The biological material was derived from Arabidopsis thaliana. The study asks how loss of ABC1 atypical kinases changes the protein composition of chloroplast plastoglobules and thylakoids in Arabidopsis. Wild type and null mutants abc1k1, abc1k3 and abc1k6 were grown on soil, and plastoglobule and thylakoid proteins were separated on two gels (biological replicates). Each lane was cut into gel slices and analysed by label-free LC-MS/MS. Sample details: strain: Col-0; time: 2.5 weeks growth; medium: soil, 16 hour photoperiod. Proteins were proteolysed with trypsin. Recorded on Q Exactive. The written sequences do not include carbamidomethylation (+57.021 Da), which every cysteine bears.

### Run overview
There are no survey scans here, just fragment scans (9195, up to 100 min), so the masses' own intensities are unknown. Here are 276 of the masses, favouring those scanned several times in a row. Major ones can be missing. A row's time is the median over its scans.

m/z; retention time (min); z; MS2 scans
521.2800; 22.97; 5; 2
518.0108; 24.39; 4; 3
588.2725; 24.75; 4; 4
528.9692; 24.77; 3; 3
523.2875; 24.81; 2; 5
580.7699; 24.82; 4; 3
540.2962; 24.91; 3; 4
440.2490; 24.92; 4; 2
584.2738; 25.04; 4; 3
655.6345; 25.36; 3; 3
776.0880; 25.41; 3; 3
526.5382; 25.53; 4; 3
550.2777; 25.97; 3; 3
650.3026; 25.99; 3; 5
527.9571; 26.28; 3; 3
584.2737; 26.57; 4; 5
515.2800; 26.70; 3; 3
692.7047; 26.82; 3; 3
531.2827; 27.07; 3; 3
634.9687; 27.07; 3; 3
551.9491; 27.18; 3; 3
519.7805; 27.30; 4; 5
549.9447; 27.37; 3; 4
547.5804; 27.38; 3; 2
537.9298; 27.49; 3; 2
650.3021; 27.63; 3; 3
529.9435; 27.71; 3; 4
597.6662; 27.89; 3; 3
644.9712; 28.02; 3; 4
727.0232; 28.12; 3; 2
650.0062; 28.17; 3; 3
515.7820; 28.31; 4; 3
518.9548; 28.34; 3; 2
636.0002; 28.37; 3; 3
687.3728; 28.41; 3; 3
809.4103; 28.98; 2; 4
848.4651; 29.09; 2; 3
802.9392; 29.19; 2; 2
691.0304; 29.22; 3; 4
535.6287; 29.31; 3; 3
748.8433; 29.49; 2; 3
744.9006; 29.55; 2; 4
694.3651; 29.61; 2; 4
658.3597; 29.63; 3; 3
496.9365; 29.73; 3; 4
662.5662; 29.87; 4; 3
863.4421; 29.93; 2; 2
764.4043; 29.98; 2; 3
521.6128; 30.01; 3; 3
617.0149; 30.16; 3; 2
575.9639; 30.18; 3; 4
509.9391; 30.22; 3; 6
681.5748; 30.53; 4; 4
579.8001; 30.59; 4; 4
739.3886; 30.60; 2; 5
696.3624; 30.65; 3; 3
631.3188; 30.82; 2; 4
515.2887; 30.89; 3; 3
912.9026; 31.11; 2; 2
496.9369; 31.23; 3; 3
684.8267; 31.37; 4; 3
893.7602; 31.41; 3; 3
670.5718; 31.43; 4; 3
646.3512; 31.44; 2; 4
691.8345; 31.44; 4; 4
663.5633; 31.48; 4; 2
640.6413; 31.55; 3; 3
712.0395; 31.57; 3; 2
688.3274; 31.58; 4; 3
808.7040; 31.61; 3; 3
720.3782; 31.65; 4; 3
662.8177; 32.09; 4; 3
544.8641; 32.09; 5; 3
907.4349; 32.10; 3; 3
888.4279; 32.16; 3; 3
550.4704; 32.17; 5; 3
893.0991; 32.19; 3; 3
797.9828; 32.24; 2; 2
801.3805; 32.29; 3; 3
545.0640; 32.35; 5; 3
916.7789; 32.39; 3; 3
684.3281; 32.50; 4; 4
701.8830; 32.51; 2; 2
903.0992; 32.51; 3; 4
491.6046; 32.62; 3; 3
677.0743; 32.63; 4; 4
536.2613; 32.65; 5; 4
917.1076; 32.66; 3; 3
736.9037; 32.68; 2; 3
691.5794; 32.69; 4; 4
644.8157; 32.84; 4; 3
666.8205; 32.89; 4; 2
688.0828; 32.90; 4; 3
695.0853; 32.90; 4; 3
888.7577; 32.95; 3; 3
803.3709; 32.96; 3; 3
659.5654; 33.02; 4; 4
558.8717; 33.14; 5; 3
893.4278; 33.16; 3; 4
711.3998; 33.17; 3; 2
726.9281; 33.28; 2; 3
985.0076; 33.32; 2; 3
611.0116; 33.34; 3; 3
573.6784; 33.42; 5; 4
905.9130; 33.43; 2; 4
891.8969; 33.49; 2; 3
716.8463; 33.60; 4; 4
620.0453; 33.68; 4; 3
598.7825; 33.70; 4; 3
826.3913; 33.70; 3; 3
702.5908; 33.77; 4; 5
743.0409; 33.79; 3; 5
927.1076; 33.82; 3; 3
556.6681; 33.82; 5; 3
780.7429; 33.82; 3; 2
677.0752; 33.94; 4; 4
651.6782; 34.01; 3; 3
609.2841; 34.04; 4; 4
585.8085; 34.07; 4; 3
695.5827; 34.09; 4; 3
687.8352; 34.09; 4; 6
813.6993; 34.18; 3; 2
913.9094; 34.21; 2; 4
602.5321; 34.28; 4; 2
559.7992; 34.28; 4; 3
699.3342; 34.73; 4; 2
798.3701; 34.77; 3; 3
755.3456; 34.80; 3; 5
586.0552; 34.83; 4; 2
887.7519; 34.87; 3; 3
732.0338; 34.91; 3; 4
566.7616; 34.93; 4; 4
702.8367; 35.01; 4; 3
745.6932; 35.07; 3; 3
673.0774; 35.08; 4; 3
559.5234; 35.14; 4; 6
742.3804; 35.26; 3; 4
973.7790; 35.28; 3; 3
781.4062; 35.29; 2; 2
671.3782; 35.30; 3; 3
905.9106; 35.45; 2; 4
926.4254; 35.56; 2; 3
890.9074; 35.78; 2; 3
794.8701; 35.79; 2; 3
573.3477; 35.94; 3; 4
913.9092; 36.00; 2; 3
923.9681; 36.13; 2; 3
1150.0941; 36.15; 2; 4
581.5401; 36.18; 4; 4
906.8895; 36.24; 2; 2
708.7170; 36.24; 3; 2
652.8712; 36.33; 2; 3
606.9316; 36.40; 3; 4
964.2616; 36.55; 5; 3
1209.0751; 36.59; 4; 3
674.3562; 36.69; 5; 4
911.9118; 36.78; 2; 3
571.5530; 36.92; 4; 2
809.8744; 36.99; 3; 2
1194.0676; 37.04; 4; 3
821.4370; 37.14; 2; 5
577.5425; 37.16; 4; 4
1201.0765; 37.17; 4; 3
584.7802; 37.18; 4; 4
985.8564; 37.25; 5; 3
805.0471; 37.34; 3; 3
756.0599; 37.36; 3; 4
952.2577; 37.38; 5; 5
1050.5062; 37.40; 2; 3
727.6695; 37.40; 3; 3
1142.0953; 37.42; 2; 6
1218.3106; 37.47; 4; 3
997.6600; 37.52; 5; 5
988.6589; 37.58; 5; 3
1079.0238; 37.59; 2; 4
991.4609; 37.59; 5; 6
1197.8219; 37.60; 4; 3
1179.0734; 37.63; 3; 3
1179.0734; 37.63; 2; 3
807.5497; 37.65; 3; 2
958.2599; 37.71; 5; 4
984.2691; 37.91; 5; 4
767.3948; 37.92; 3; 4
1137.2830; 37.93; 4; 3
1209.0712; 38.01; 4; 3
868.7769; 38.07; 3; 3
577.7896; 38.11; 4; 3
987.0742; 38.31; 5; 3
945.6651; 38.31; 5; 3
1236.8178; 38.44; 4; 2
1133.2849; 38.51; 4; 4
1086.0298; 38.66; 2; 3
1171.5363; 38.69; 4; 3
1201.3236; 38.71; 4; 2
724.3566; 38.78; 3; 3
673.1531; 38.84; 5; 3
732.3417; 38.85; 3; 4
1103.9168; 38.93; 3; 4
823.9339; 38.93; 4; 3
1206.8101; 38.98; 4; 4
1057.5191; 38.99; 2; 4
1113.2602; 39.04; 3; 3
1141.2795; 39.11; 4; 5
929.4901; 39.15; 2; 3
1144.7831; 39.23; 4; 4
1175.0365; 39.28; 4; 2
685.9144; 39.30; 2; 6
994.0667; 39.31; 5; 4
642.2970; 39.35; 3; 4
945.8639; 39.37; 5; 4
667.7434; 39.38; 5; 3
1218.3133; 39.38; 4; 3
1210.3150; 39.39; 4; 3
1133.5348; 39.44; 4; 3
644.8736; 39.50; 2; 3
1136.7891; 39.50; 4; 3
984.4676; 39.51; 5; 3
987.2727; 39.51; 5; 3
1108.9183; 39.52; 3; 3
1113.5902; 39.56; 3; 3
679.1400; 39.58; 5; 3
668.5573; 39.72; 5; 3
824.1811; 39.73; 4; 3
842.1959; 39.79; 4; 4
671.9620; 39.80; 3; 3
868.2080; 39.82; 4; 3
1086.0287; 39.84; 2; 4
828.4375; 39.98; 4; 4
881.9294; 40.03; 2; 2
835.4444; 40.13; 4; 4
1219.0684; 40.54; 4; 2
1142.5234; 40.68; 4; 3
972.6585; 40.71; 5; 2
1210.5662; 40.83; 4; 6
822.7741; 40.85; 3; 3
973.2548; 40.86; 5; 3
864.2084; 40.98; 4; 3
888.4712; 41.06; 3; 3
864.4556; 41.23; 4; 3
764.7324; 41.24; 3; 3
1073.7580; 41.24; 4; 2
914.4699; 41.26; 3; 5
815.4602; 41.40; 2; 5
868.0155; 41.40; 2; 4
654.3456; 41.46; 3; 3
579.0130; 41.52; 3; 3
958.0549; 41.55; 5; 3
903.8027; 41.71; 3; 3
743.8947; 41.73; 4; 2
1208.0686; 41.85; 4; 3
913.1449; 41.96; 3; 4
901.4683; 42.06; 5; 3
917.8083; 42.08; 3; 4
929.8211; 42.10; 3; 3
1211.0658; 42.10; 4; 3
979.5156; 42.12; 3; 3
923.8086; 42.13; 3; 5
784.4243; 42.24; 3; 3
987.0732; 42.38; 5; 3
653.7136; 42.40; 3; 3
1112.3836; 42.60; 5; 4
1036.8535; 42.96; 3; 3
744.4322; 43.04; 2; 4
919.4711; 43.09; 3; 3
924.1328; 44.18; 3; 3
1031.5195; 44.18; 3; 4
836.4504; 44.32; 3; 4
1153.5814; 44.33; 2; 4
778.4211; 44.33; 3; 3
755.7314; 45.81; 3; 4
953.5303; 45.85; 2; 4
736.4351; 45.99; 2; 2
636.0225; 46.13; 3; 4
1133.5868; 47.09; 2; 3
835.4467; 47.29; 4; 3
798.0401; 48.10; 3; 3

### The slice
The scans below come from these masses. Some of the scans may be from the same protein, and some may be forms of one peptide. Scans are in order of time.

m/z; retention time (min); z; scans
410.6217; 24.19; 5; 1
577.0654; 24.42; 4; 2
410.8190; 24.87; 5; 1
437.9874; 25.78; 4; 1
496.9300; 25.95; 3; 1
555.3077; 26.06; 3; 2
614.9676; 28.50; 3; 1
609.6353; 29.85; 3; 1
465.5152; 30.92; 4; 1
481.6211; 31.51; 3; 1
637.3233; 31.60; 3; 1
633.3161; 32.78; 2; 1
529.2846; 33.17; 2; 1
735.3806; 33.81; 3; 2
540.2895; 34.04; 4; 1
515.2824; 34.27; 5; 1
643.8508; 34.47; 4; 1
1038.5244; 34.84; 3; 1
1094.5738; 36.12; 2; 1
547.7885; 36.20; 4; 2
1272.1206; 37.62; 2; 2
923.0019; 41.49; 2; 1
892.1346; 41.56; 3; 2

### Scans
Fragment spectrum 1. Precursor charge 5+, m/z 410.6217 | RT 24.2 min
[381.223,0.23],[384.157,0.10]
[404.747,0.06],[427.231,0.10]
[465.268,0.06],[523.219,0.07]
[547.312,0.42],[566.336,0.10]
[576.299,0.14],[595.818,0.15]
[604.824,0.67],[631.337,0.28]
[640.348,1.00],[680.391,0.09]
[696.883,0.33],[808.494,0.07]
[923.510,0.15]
ID: EGQSVGVIADGIDKNGKPHK, probability 0.90
Source protein: Ferredoxin--NADP reductase, leaf isozyme 2, chloroplastic (LFNR2, Q8W493)
Assignments: y3 (381.22) | b4-H2O (384.16) | y7^2 (404.75) | y12^3 (427.23) | y10^2 (547.31) | y5 (566.34) | y11-H2O^2 (595.82) | y11^2 (604.82) | y12-H2O^2 (631.34) | y12^2 (640.35) | y6 (680.39) | y13^2 (696.88) | y7 (808.49) | y8 (923.51)

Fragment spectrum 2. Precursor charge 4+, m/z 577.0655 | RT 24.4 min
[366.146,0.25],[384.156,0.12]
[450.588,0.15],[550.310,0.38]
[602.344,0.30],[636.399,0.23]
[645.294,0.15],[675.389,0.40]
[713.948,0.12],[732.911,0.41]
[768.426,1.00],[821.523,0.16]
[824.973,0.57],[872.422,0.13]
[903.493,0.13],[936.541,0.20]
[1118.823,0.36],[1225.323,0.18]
Relative to scan 1, the neutral mass is about 256.16 Da heavier. Moved by the same mass, divided by the ion's charge: that scan's y6 to 936.54 (y8 here), y10^2 to 675.39 (y12^2 here), y11^2 to 732.91 (y13^2 here), y12^2 to 768.43 (y14^2 here), y13^2 to 824.97 (y15^2 here).
ID: EGQSVGVIADGIDKN(+0.98)GKPHKVR, probability 0.85; else other, probability 0.15
Source protein: Ferredoxin--NADP reductase, leaf isozyme 2, chloroplastic (LFNR2, Q8W493)
Assignments: b4-H2O (384.16) | y12^3 (450.59) | y15^3 (550.31) | y17^3 (602.34) | y5 (636.40) | y12^2 (675.39) | y13^2 (732.91) | y14^2 (768.43) | y7 (821.52) | y15^2 (824.97) | y8 (936.54)

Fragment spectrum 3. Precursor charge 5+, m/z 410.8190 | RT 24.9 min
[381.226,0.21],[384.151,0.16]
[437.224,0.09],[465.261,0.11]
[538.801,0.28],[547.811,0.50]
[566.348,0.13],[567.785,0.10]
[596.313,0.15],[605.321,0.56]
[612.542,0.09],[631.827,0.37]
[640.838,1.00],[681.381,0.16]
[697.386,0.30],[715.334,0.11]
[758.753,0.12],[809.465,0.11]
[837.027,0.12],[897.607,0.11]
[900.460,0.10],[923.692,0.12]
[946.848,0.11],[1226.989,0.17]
Against scan 1, the neutral mass is about 0.99 Da heavier. Shared peaks include that scan's y3 and y5. Shifted by that mass, divided by the ion's charge: that scan's y6 to 681.38, y7 to 809.47, y10^2 to 547.81, y11^2 to 605.32, y12^2 to 640.84.
ID: EGQSVGVIADGIDKN(+0.98)GKPHK, probability 0.90
Source protein: Ferredoxin--NADP reductase, leaf isozyme 2, chloroplastic (LFNR2, Q8W493)
Assignments: y3 (381.23) | b4-H2O (384.15) | y13^3 (465.26) | y10-H2O^2 (538.80) | y10^2 (547.81) | y5 (566.35) | y11-H2O^2 (596.31) | y11^2 (605.32) | y12-H2O^2 (631.83) | y12^2 (640.84) | y6 (681.38) | y13^2 (697.39) | y7 (809.47)

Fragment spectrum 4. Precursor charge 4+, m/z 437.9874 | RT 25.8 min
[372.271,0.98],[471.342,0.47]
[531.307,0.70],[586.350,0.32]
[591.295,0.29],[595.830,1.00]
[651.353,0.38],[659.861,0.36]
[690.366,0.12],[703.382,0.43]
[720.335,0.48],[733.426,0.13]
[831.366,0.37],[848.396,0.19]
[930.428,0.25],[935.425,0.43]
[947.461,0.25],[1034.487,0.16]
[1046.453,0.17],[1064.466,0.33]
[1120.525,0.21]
ID: TLESQETRAFDVPKK, probability 0.90
Source protein: Peptidyl-prolyl cis-trans isomerase CYP20-3, chloroplastic (CYP20-3, P34791)
Assignments: y9^2 (531.31) | y5 (586.35) | y10^2 (595.83) | y11-NH3^2 (651.35) | y11^2 (659.86) | y12^2 (703.38) | y6 (733.43)

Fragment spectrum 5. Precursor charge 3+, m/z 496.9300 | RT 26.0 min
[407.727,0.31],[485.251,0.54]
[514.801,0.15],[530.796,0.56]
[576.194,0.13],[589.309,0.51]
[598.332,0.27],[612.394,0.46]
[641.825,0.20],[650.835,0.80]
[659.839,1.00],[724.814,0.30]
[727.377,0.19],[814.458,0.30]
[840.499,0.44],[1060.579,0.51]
ID: AVEEGYDISKLHK, probability 0.90
Source protein: Temperature-induced lipocalin-1 (TIL, Q9FGT8)
Assignments: y9^2 (530.80) | y11-H2O^2 (650.84) | y11^2 (659.84) | y7 (840.50) | y9 (1060.58)

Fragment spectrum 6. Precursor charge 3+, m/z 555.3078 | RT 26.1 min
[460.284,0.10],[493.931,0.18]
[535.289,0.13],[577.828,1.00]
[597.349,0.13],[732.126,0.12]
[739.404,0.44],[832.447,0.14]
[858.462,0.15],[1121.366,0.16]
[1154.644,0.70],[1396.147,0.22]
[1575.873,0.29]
ID: NAPNIPAKNFHALTR, probability 0.90
Source protein: Malate dehydrogenase [NADP], chloroplastic (At5g58330, Q8H1E2)
Assignments: y10^2 (577.83) | y5 (597.35) | y7 (858.46) | y10 (1154.64)

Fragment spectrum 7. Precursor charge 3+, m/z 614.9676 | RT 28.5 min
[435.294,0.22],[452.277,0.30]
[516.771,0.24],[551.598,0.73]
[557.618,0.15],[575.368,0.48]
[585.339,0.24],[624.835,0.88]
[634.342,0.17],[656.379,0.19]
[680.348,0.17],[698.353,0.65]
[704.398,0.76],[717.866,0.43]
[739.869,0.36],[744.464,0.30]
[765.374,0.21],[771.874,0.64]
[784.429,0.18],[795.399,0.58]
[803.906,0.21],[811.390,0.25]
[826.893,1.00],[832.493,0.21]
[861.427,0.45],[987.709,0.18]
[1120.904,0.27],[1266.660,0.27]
ID: TAQM(+15.99)EEETYKQLVEK, probability 0.90
Source protein: Temperature-induced lipocalin-1 (TIL, Q9FGT8)
Assignments: y10-H2O^2 (624.84) | y11^2 (698.35) | y12-CH4SO^2 (739.87) | y6 (744.46) | y12^2 (771.87) | y13-H2O^2 (826.89) | y10 (1266.66)

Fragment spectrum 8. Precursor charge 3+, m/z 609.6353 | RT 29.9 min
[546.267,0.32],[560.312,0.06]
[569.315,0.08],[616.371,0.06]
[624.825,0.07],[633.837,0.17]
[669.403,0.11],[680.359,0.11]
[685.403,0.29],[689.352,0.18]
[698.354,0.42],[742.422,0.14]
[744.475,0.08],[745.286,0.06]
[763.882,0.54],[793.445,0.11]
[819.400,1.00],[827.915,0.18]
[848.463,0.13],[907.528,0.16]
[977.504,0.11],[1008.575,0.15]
Against scan 7, the neutral mass is about 16.00 Da lighter. Shared peaks include scan 7's y6 and y11^2. Moved by the same mass, divided by the ion's charge: that scan's y12^2 to 763.88.
ID: TAQMEEETYKQLVEK, probability 0.99
Source protein: Temperature-induced lipocalin-1 (TIL, Q9FGT8)
Assignments: y9-H2O^2 (560.31) | y9^2 (569.32) | y5 (616.37) | y10-H2O^2 (624.83) | y10^2 (633.84) | y11-H2O^2 (689.35) | y11^2 (698.35) | y6 (744.48) | y12^2 (763.88) | y13-NH3^2 (819.40) | y13^2 (827.92) | y7 (907.53) | y8 (1008.58)

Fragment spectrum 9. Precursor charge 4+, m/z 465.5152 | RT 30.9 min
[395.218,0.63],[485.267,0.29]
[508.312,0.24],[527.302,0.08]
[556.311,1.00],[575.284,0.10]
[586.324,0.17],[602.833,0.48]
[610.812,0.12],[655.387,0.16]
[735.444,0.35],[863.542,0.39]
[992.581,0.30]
ID: NKIEAVDPEKNLITFK, probability 0.90
Source protein: MLP-like protein 43 (MLP43, Q9SSK5)
Assignments: b4 (485.27) | y4 (508.31) | b5 (556.31) | y10^2 (602.83) | b11-H2O^2 (610.81) | b6 (655.39) | y6 (735.44) | y7 (863.54) | y8 (992.58)

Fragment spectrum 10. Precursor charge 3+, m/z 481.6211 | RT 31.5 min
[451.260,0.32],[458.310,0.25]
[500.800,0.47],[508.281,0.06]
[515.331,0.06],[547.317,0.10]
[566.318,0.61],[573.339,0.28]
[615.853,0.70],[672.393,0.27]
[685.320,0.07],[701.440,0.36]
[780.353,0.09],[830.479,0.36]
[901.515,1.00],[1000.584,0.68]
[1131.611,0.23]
ID: VLVMVAEKDALVR, probability 0.99
Source protein: Probable carboxylesterase 12 (CXE12, Q9SMN0) (or a close relative)
Assignments: y8^2 (451.26) | y4 (458.31) | y9^2 (500.80) | y10^2 (566.32) | y5 (573.34) | y11^2 (615.85) | y12^2 (672.39) | y6 (701.44) | y7 (830.48) | y8 (901.52) | y9 (1000.58) | y10 (1131.61)

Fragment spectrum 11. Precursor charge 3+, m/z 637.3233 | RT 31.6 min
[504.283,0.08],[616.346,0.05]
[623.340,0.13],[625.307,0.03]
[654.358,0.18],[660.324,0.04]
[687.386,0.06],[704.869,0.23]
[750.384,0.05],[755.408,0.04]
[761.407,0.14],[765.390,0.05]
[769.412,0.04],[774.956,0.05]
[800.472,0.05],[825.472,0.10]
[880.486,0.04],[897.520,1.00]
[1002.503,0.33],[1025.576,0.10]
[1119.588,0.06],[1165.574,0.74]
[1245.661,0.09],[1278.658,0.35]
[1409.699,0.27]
ID: AGEMLYGYQPLATRDPK, probability 0.99
Source protein: Allene oxide synthase, chloroplastic (CYP74A, Q96242)
Assignments: y9-H2O^2 (504.28) | y5 (616.35) | y11^2 (623.34) | PLATRD internal (654.36) | y6 (687.39) | y12^2 (704.87) | y13^2 (761.41) | y7 (800.47) | y8-NH3 (880.49) | y8 (897.52) | y9 (1025.58) | y11 (1245.66)

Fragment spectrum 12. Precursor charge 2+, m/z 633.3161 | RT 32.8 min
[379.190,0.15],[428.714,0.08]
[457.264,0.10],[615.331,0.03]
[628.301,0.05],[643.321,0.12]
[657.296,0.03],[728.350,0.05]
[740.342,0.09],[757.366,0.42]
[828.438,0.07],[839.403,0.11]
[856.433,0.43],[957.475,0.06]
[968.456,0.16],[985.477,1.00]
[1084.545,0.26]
ID: KAEQWNVEVY, probability 0.99
Source protein: Ferredoxin--NADP reductase, leaf isozyme 2, chloroplastic (LFNR2, Q8W493)
Assignments: b6^2 (379.19) | a5 (615.33) | b5 (643.32) | b6-NH3 (740.34) | b6 (757.37) | a7 (828.44) | b7-NH3 (839.40) | b7 (856.43) | a8 (957.48) | b8-NH3 (968.46) | b8 (985.48) | b9 (1084.55)

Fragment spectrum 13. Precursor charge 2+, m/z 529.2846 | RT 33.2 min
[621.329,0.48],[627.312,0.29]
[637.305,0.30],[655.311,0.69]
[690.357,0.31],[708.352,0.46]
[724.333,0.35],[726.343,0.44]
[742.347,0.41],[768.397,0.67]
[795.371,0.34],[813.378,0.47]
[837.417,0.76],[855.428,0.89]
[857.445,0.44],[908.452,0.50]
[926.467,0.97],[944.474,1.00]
ID: LSKEYFSAI, probability 0.99
Source protein: 2-Cys peroxiredoxin BAS1, chloroplastic (BAS1, Q96291) (or a close relative)
Assignments: b5 (621.33) | b6 (768.40) | b7-H2O (837.42) | b7 (855.43) | y7 (857.45) | b8-H2O (908.45) | b8 (926.47) | y8 (944.47)

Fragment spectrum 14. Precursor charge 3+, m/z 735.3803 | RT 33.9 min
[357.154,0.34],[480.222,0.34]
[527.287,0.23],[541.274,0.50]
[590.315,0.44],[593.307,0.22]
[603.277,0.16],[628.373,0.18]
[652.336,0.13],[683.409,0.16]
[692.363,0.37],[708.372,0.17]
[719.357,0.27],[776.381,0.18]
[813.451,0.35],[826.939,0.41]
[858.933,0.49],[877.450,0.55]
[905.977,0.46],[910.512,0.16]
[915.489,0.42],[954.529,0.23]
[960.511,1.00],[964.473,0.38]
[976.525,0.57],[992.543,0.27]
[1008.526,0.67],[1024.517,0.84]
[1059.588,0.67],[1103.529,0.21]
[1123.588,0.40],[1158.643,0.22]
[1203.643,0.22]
ID: TSWLDNKHVVFGQVIEGM(+15.99)K, probability 0.99
Source protein: Peptidyl-prolyl cis-trans isomerase CYP20-3, chloroplastic (CYP20-3, P34791)
Assignments: b3-H2O (357.15) | y4 (480.22) | b9^2 (541.27) | y5 (593.31) | b5 (603.28) | y6-CH4SO (628.37) | y6 (692.36) | y8-CH4SO (813.45) | y15-CH4SO^2 (826.94) | y15^2 (858.93) | y8 (877.45) | y16^2 (915.49) | b8-H2O (964.47) | y17-CH4SO^2 (976.53) | y17^2 (1008.53) | y9 (1024.52) | y10-CH4SO (1059.59) | y10 (1123.59)

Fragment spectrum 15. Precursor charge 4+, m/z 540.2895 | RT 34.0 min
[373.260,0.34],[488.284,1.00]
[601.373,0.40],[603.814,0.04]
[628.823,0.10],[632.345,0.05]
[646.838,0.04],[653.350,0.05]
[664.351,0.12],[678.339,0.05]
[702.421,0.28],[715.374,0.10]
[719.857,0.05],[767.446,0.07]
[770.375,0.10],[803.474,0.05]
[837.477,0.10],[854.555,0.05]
ID: AGM(+15.99)YDEKKLFGVTTLDVVR, probability 0.90
Source protein: Malate dehydrogenase 1, mitochondrial (At1g53240, Q9ZP06)
Assignments: y3 (373.26) | y4 (488.28) | y5 (601.37) | b12^2 (678.34) | y6 (702.42) | b13-H2O^2 (719.86) | b14-H2O^2 (770.38) | y7 (803.47)

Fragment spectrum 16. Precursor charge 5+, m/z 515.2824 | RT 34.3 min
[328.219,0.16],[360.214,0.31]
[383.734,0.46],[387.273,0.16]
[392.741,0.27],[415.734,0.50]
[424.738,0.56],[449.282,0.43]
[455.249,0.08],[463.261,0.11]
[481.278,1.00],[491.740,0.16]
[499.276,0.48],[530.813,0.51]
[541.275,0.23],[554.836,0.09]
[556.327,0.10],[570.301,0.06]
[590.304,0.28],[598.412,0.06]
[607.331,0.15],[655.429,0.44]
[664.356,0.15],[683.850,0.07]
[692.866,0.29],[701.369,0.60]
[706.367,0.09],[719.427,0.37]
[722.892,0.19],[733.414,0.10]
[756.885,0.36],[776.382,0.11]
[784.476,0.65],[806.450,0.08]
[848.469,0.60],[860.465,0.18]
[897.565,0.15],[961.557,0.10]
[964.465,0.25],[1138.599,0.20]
Against scan 14, this peptide measures about 368.26 Da heavier. The peaks in common include that scan's b9^2. Shifted by that mass: that scan's y4 to 848.47 (y7 here), y5 to 961.56 (y8 here).
ID: TSWLDNKHVVFGQVIEGM(+15.99)KLVR, probability 0.90
Source protein: Peptidyl-prolyl cis-trans isomerase CYP20-3, chloroplastic (CYP20-3, P34791)
Assignments: y6-CH4SO^2 (328.22) | y6^2 (360.21) | y3 (387.27) | y7-CH4SO^2 (392.74) | y7-H2O^2 (415.73) | y7^2 (424.74) | y8-CH4SO^2 (449.28) | y8^2 (481.28) | b8^2 (491.74) | y9^2 (530.81) | b9^2 (541.28) | y6-CH4SO (655.43) | b11^2 (664.36) | b12-H2O^2 (683.85) | b12^2 (692.87) | y6 (719.43) | y19^3 (733.41) | b13^2 (756.89) | y7 (848.47) | y8 (961.56) | b8-H2O (964.47)

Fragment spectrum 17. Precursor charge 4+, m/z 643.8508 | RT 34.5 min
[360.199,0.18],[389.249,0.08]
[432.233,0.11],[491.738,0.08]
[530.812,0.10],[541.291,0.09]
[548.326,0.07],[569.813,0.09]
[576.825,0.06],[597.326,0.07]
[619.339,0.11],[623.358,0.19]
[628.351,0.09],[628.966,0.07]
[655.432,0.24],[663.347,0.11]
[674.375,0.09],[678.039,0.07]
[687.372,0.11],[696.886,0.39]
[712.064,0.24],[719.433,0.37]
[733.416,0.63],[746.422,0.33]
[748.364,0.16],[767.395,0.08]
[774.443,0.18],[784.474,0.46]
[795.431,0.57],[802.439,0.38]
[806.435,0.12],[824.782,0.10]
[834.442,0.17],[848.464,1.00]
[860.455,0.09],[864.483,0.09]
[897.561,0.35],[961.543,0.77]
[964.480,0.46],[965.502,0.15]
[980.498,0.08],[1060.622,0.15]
Same neutral mass as scan 16, at another charge and at about the same time. The peaks in common include scan 16's b8^2, y6, y7, y8, y9^2 and y19^3.
ID: TSWLDNKHVVFGQVIEGM(+15.99)KLVR, probability 0.99
Source protein: Peptidyl-prolyl cis-trans isomerase CYP20-3, chloroplastic (CYP20-3, P34791)
Assignments: b8^2 (491.74) | y9^2 (530.81) | y11^2 (623.36) | y12^2 (696.89) | y6 (719.43) | y19^3 (733.42) | y13^2 (746.42) | b13-NH3^2 (748.36) | y20^3 (795.43) | y7 (848.46) | y15^2 (864.48) | y8 (961.54) | b8-H2O (964.48) | y9 (1060.62)

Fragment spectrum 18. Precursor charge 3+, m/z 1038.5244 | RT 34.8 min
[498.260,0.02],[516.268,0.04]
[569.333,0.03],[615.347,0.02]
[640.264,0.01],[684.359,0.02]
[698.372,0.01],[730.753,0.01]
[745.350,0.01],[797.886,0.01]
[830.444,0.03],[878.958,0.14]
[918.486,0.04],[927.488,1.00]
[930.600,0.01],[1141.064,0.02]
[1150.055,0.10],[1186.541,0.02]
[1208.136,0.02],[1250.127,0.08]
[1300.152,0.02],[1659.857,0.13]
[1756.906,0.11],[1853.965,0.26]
ID: ESSENGKTENLAPAGLDEQWPVVMLSLAK, probability 0.60; else other, probability 0.40
Source protein: Clustered mitochondria protein homolog (AT9943_LOCUS13402, A0A7G2EQQ3), if the peptide is right
Assignments: y16^2 (878.96) | y17-H2O^2 (918.49) | y17^2 (927.49) | y16 (1756.91) | y17 (1853.97)

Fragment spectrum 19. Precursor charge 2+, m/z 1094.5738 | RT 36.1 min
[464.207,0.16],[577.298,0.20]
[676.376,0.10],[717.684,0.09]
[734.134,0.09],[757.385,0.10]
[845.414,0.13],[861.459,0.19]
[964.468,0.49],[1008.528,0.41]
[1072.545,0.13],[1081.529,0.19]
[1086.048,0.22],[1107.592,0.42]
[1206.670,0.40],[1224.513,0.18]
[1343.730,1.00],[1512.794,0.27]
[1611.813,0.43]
Against scan 14, the neutral mass is about 15.99 Da lighter. Shifted by that mass: that scan's y6 to 676.38, y8 to 861.46, y9 to 1008.53, y10 to 1107.59.
ID: TSWLDNKHVVFGQVIEGMK, probability 0.90
Source protein: Peptidyl-prolyl cis-trans isomerase CYP20-3, chloroplastic (CYP20-3, P34791)
Assignments: y5 (577.30) | y6 (676.38) | b7 (845.41) | y8 (861.46) | b8-H2O (964.47) | y9 (1008.53) | b9 (1081.53) | precursor-NH3^2 (1086.05) | y10 (1107.59) | y11 (1206.67) | y12 (1343.73) | b13 (1512.79) | b14 (1611.81)

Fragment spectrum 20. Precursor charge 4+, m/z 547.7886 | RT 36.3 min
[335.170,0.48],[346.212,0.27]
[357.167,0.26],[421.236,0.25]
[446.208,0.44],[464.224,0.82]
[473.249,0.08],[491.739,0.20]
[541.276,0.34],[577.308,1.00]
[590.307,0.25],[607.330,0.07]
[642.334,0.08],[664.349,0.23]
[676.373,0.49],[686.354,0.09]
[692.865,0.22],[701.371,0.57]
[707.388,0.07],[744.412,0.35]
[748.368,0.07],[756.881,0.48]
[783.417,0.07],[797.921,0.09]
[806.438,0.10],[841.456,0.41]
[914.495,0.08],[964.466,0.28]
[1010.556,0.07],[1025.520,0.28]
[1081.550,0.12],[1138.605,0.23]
The same neutral mass as scan 19, at another charge and at about the same time. Recurring here: that scan's b9, y5 and y6.
ID: TSWLDNKHVVFGQVIEGMK, probability 0.90
Source protein: Peptidyl-prolyl cis-trans isomerase CYP20-3, chloroplastic (CYP20-3, P34791)
Assignments: y3 (335.17) | VVF internal (346.21) | y4-H2O (446.21) | y4 (464.22) | b8^2 (491.74) | b9^2 (541.28) | y5 (577.31) | b11^2 (664.35) | y6 (676.37) | b12^2 (692.87) | b13-NH3^2 (748.37) | b13^2 (756.88) | b14-NH3^2 (797.92) | b14^2 (806.44) | b8-H2O (964.47) | b9 (1081.55)

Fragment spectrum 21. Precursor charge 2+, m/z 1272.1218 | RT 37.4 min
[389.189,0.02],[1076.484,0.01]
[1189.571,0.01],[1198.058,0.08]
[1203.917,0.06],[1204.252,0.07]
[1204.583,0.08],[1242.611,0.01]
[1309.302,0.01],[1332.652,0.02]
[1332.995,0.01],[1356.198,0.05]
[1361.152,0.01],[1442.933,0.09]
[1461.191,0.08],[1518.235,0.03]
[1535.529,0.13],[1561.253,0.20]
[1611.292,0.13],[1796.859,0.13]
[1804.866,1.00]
ID: GYFQRSLMDLFEIFGGYDKEK, probability 0.60; else other, probability 0.40
Source protein: Uncharacterized protein (AXX17_At2g07770, A0A178VVG0), if the peptide is right
Assignments: y11 (1332.65) | b15 (1804.87)

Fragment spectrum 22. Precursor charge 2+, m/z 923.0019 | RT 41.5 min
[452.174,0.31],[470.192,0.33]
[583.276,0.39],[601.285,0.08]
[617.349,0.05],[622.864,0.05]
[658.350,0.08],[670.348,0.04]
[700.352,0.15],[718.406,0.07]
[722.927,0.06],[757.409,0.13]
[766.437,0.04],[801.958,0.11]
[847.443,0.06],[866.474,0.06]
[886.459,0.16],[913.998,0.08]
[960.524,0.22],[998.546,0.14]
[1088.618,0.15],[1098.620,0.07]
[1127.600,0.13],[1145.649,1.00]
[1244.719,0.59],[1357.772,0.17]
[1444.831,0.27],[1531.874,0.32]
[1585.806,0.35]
ID: (+42.01)-AEASSLVGKLETEVEIK, probability 0.99
Source protein: MLP-like protein 43 (MLP43, Q9SSK5)
Assignments: b5-H2O (470.19) | b6-H2O (583.28) | b6 (601.29) | y5 (617.35) | y11^2 (622.86) | b13-H2O^2 (670.35) | b7 (700.35) | y6 (718.41) | y13^2 (722.93) | y14^2 (766.44) | y15^2 (801.96) | y7 (847.44) | y16^2 (866.47) | precursor-H2O^2 (914.00) | y8 (960.52) | b10 (998.55) | y9 (1088.62) | b11 (1127.60) | y10 (1145.65) | y11 (1244.72) | y12 (1357.77) | y13 (1444.83) | y14 (1531.87) | b15 (1585.81)

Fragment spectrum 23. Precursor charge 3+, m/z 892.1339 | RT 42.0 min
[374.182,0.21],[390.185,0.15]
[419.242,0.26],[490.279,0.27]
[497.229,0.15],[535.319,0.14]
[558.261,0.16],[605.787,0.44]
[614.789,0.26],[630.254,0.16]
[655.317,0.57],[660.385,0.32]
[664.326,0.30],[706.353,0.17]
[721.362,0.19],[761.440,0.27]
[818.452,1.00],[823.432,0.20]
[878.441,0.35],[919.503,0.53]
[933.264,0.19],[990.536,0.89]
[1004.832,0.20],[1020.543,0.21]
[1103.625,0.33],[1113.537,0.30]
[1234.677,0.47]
ID: EMLMPKDPNATVIMLATGTGIAPFR, probability 0.90
Source protein: Ferredoxin--NADP reductase, leaf isozyme 2, chloroplastic (LFNR2, Q8W493)
Assignments: y3 (419.24) | y4 (490.28) | b11-H2O^2 (605.79) | b11^2 (614.79) | b12-H2O^2 (655.32) | y6 (660.39) | b12^2 (664.33) | y7 (761.44) | y8 (818.45) | b16^2 (878.44) | y9 (919.50) | y10 (990.54) | y11 (1103.63) | y12 (1234.68)

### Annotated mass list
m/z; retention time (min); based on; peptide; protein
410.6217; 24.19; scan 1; EGQSVGVIADGIDKNGKPHK; LFNR2
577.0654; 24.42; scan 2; EGQSVGVIADGIDKN(+0.98)GKPHKVR; LFNR2
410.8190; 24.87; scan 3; EGQSVGVIADGIDKN(+0.98)GKPHK; LFNR2
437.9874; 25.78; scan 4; TLESQETRAFDVPKK; CYP20-3
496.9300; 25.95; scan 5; AVEEGYDISKLHK; TIL
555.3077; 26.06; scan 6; NAPNIPAKNFHALTR; At5g58330
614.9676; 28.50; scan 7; TAQM(+15.99)EEETYKQLVEK; TIL
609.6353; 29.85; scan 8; TAQMEEETYKQLVEK; TIL
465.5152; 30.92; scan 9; NKIEAVDPEKNLITFK; MLP43
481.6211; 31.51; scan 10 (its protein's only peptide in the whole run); VLVMVAEKDALVR; CXE12 (or a close relative) (rests on one peptide)
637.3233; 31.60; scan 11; AGEMLYGYQPLATRDPK; CYP74A
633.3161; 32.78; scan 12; KAEQWNVEVY; LFNR2
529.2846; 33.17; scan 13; LSKEYFSAI; BAS1 (or a close relative)
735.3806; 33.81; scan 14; TSWLDNKHVVFGQVIEGM(+15.99)K; CYP20-3
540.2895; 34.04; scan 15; AGM(+15.99)YDEKKLFGVTTLDVVR; At1g53240
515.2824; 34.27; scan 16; TSWLDNKHVVFGQVIEGM(+15.99)KLVR; CYP20-3
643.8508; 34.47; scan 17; TSWLDNKHVVFGQVIEGM(+15.99)KLVR; CYP20-3
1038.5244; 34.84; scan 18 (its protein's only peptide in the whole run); ESSENGKTENLAPAGLDEQWPVVMLSLAK (uncertain); Clustered mitochondria protein homolog (A0A7G2EQQ3), if the peptide is right (rests on one peptide)
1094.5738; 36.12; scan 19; TSWLDNKHVVFGQVIEGMK; CYP20-3
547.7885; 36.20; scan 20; TSWLDNKHVVFGQVIEGMK; CYP20-3
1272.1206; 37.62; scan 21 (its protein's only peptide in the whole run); GYFQRSLMDLFEIFGGYDKEK (uncertain); Uncharacterized protein (A0A178VVG0), if the peptide is right (rests on one peptide)
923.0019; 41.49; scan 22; (+42.01)-AEASSLVGKLETEVEIK; MLP43
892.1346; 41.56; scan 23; EMLMPKDPNATVIMLATGTGIAPFR; LFNR2

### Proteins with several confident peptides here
- Scans 1, 2, 3, 12 and 23: 4 peptides of Ferredoxin--NADP reductase, leaf isozyme 2, chloroplastic (LFNR2, Q8W493). These scans cover residues 127-148, 209-233 and 360-369 of its 369 residues.
- Scans 4, 14, 16, 17, 19 and 20: 3 peptides of Peptidyl-prolyl cis-trans isomerase CYP20-3, chloroplastic (CYP20-3, P34791). These scans cover residues 210-246 of its 260 residues.
- Scans 5, 7 and 8: 2 peptides of Temperature-induced lipocalin-1 (TIL, Q9FGT8). These scans cover residues 130-157 of its 186 residues.
- Scans 9 and 22: 2 peptides of MLP-like protein 43 (MLP43, Q9SSK5). These scans cover residues 2-18 and 75-90 of its 158 residues.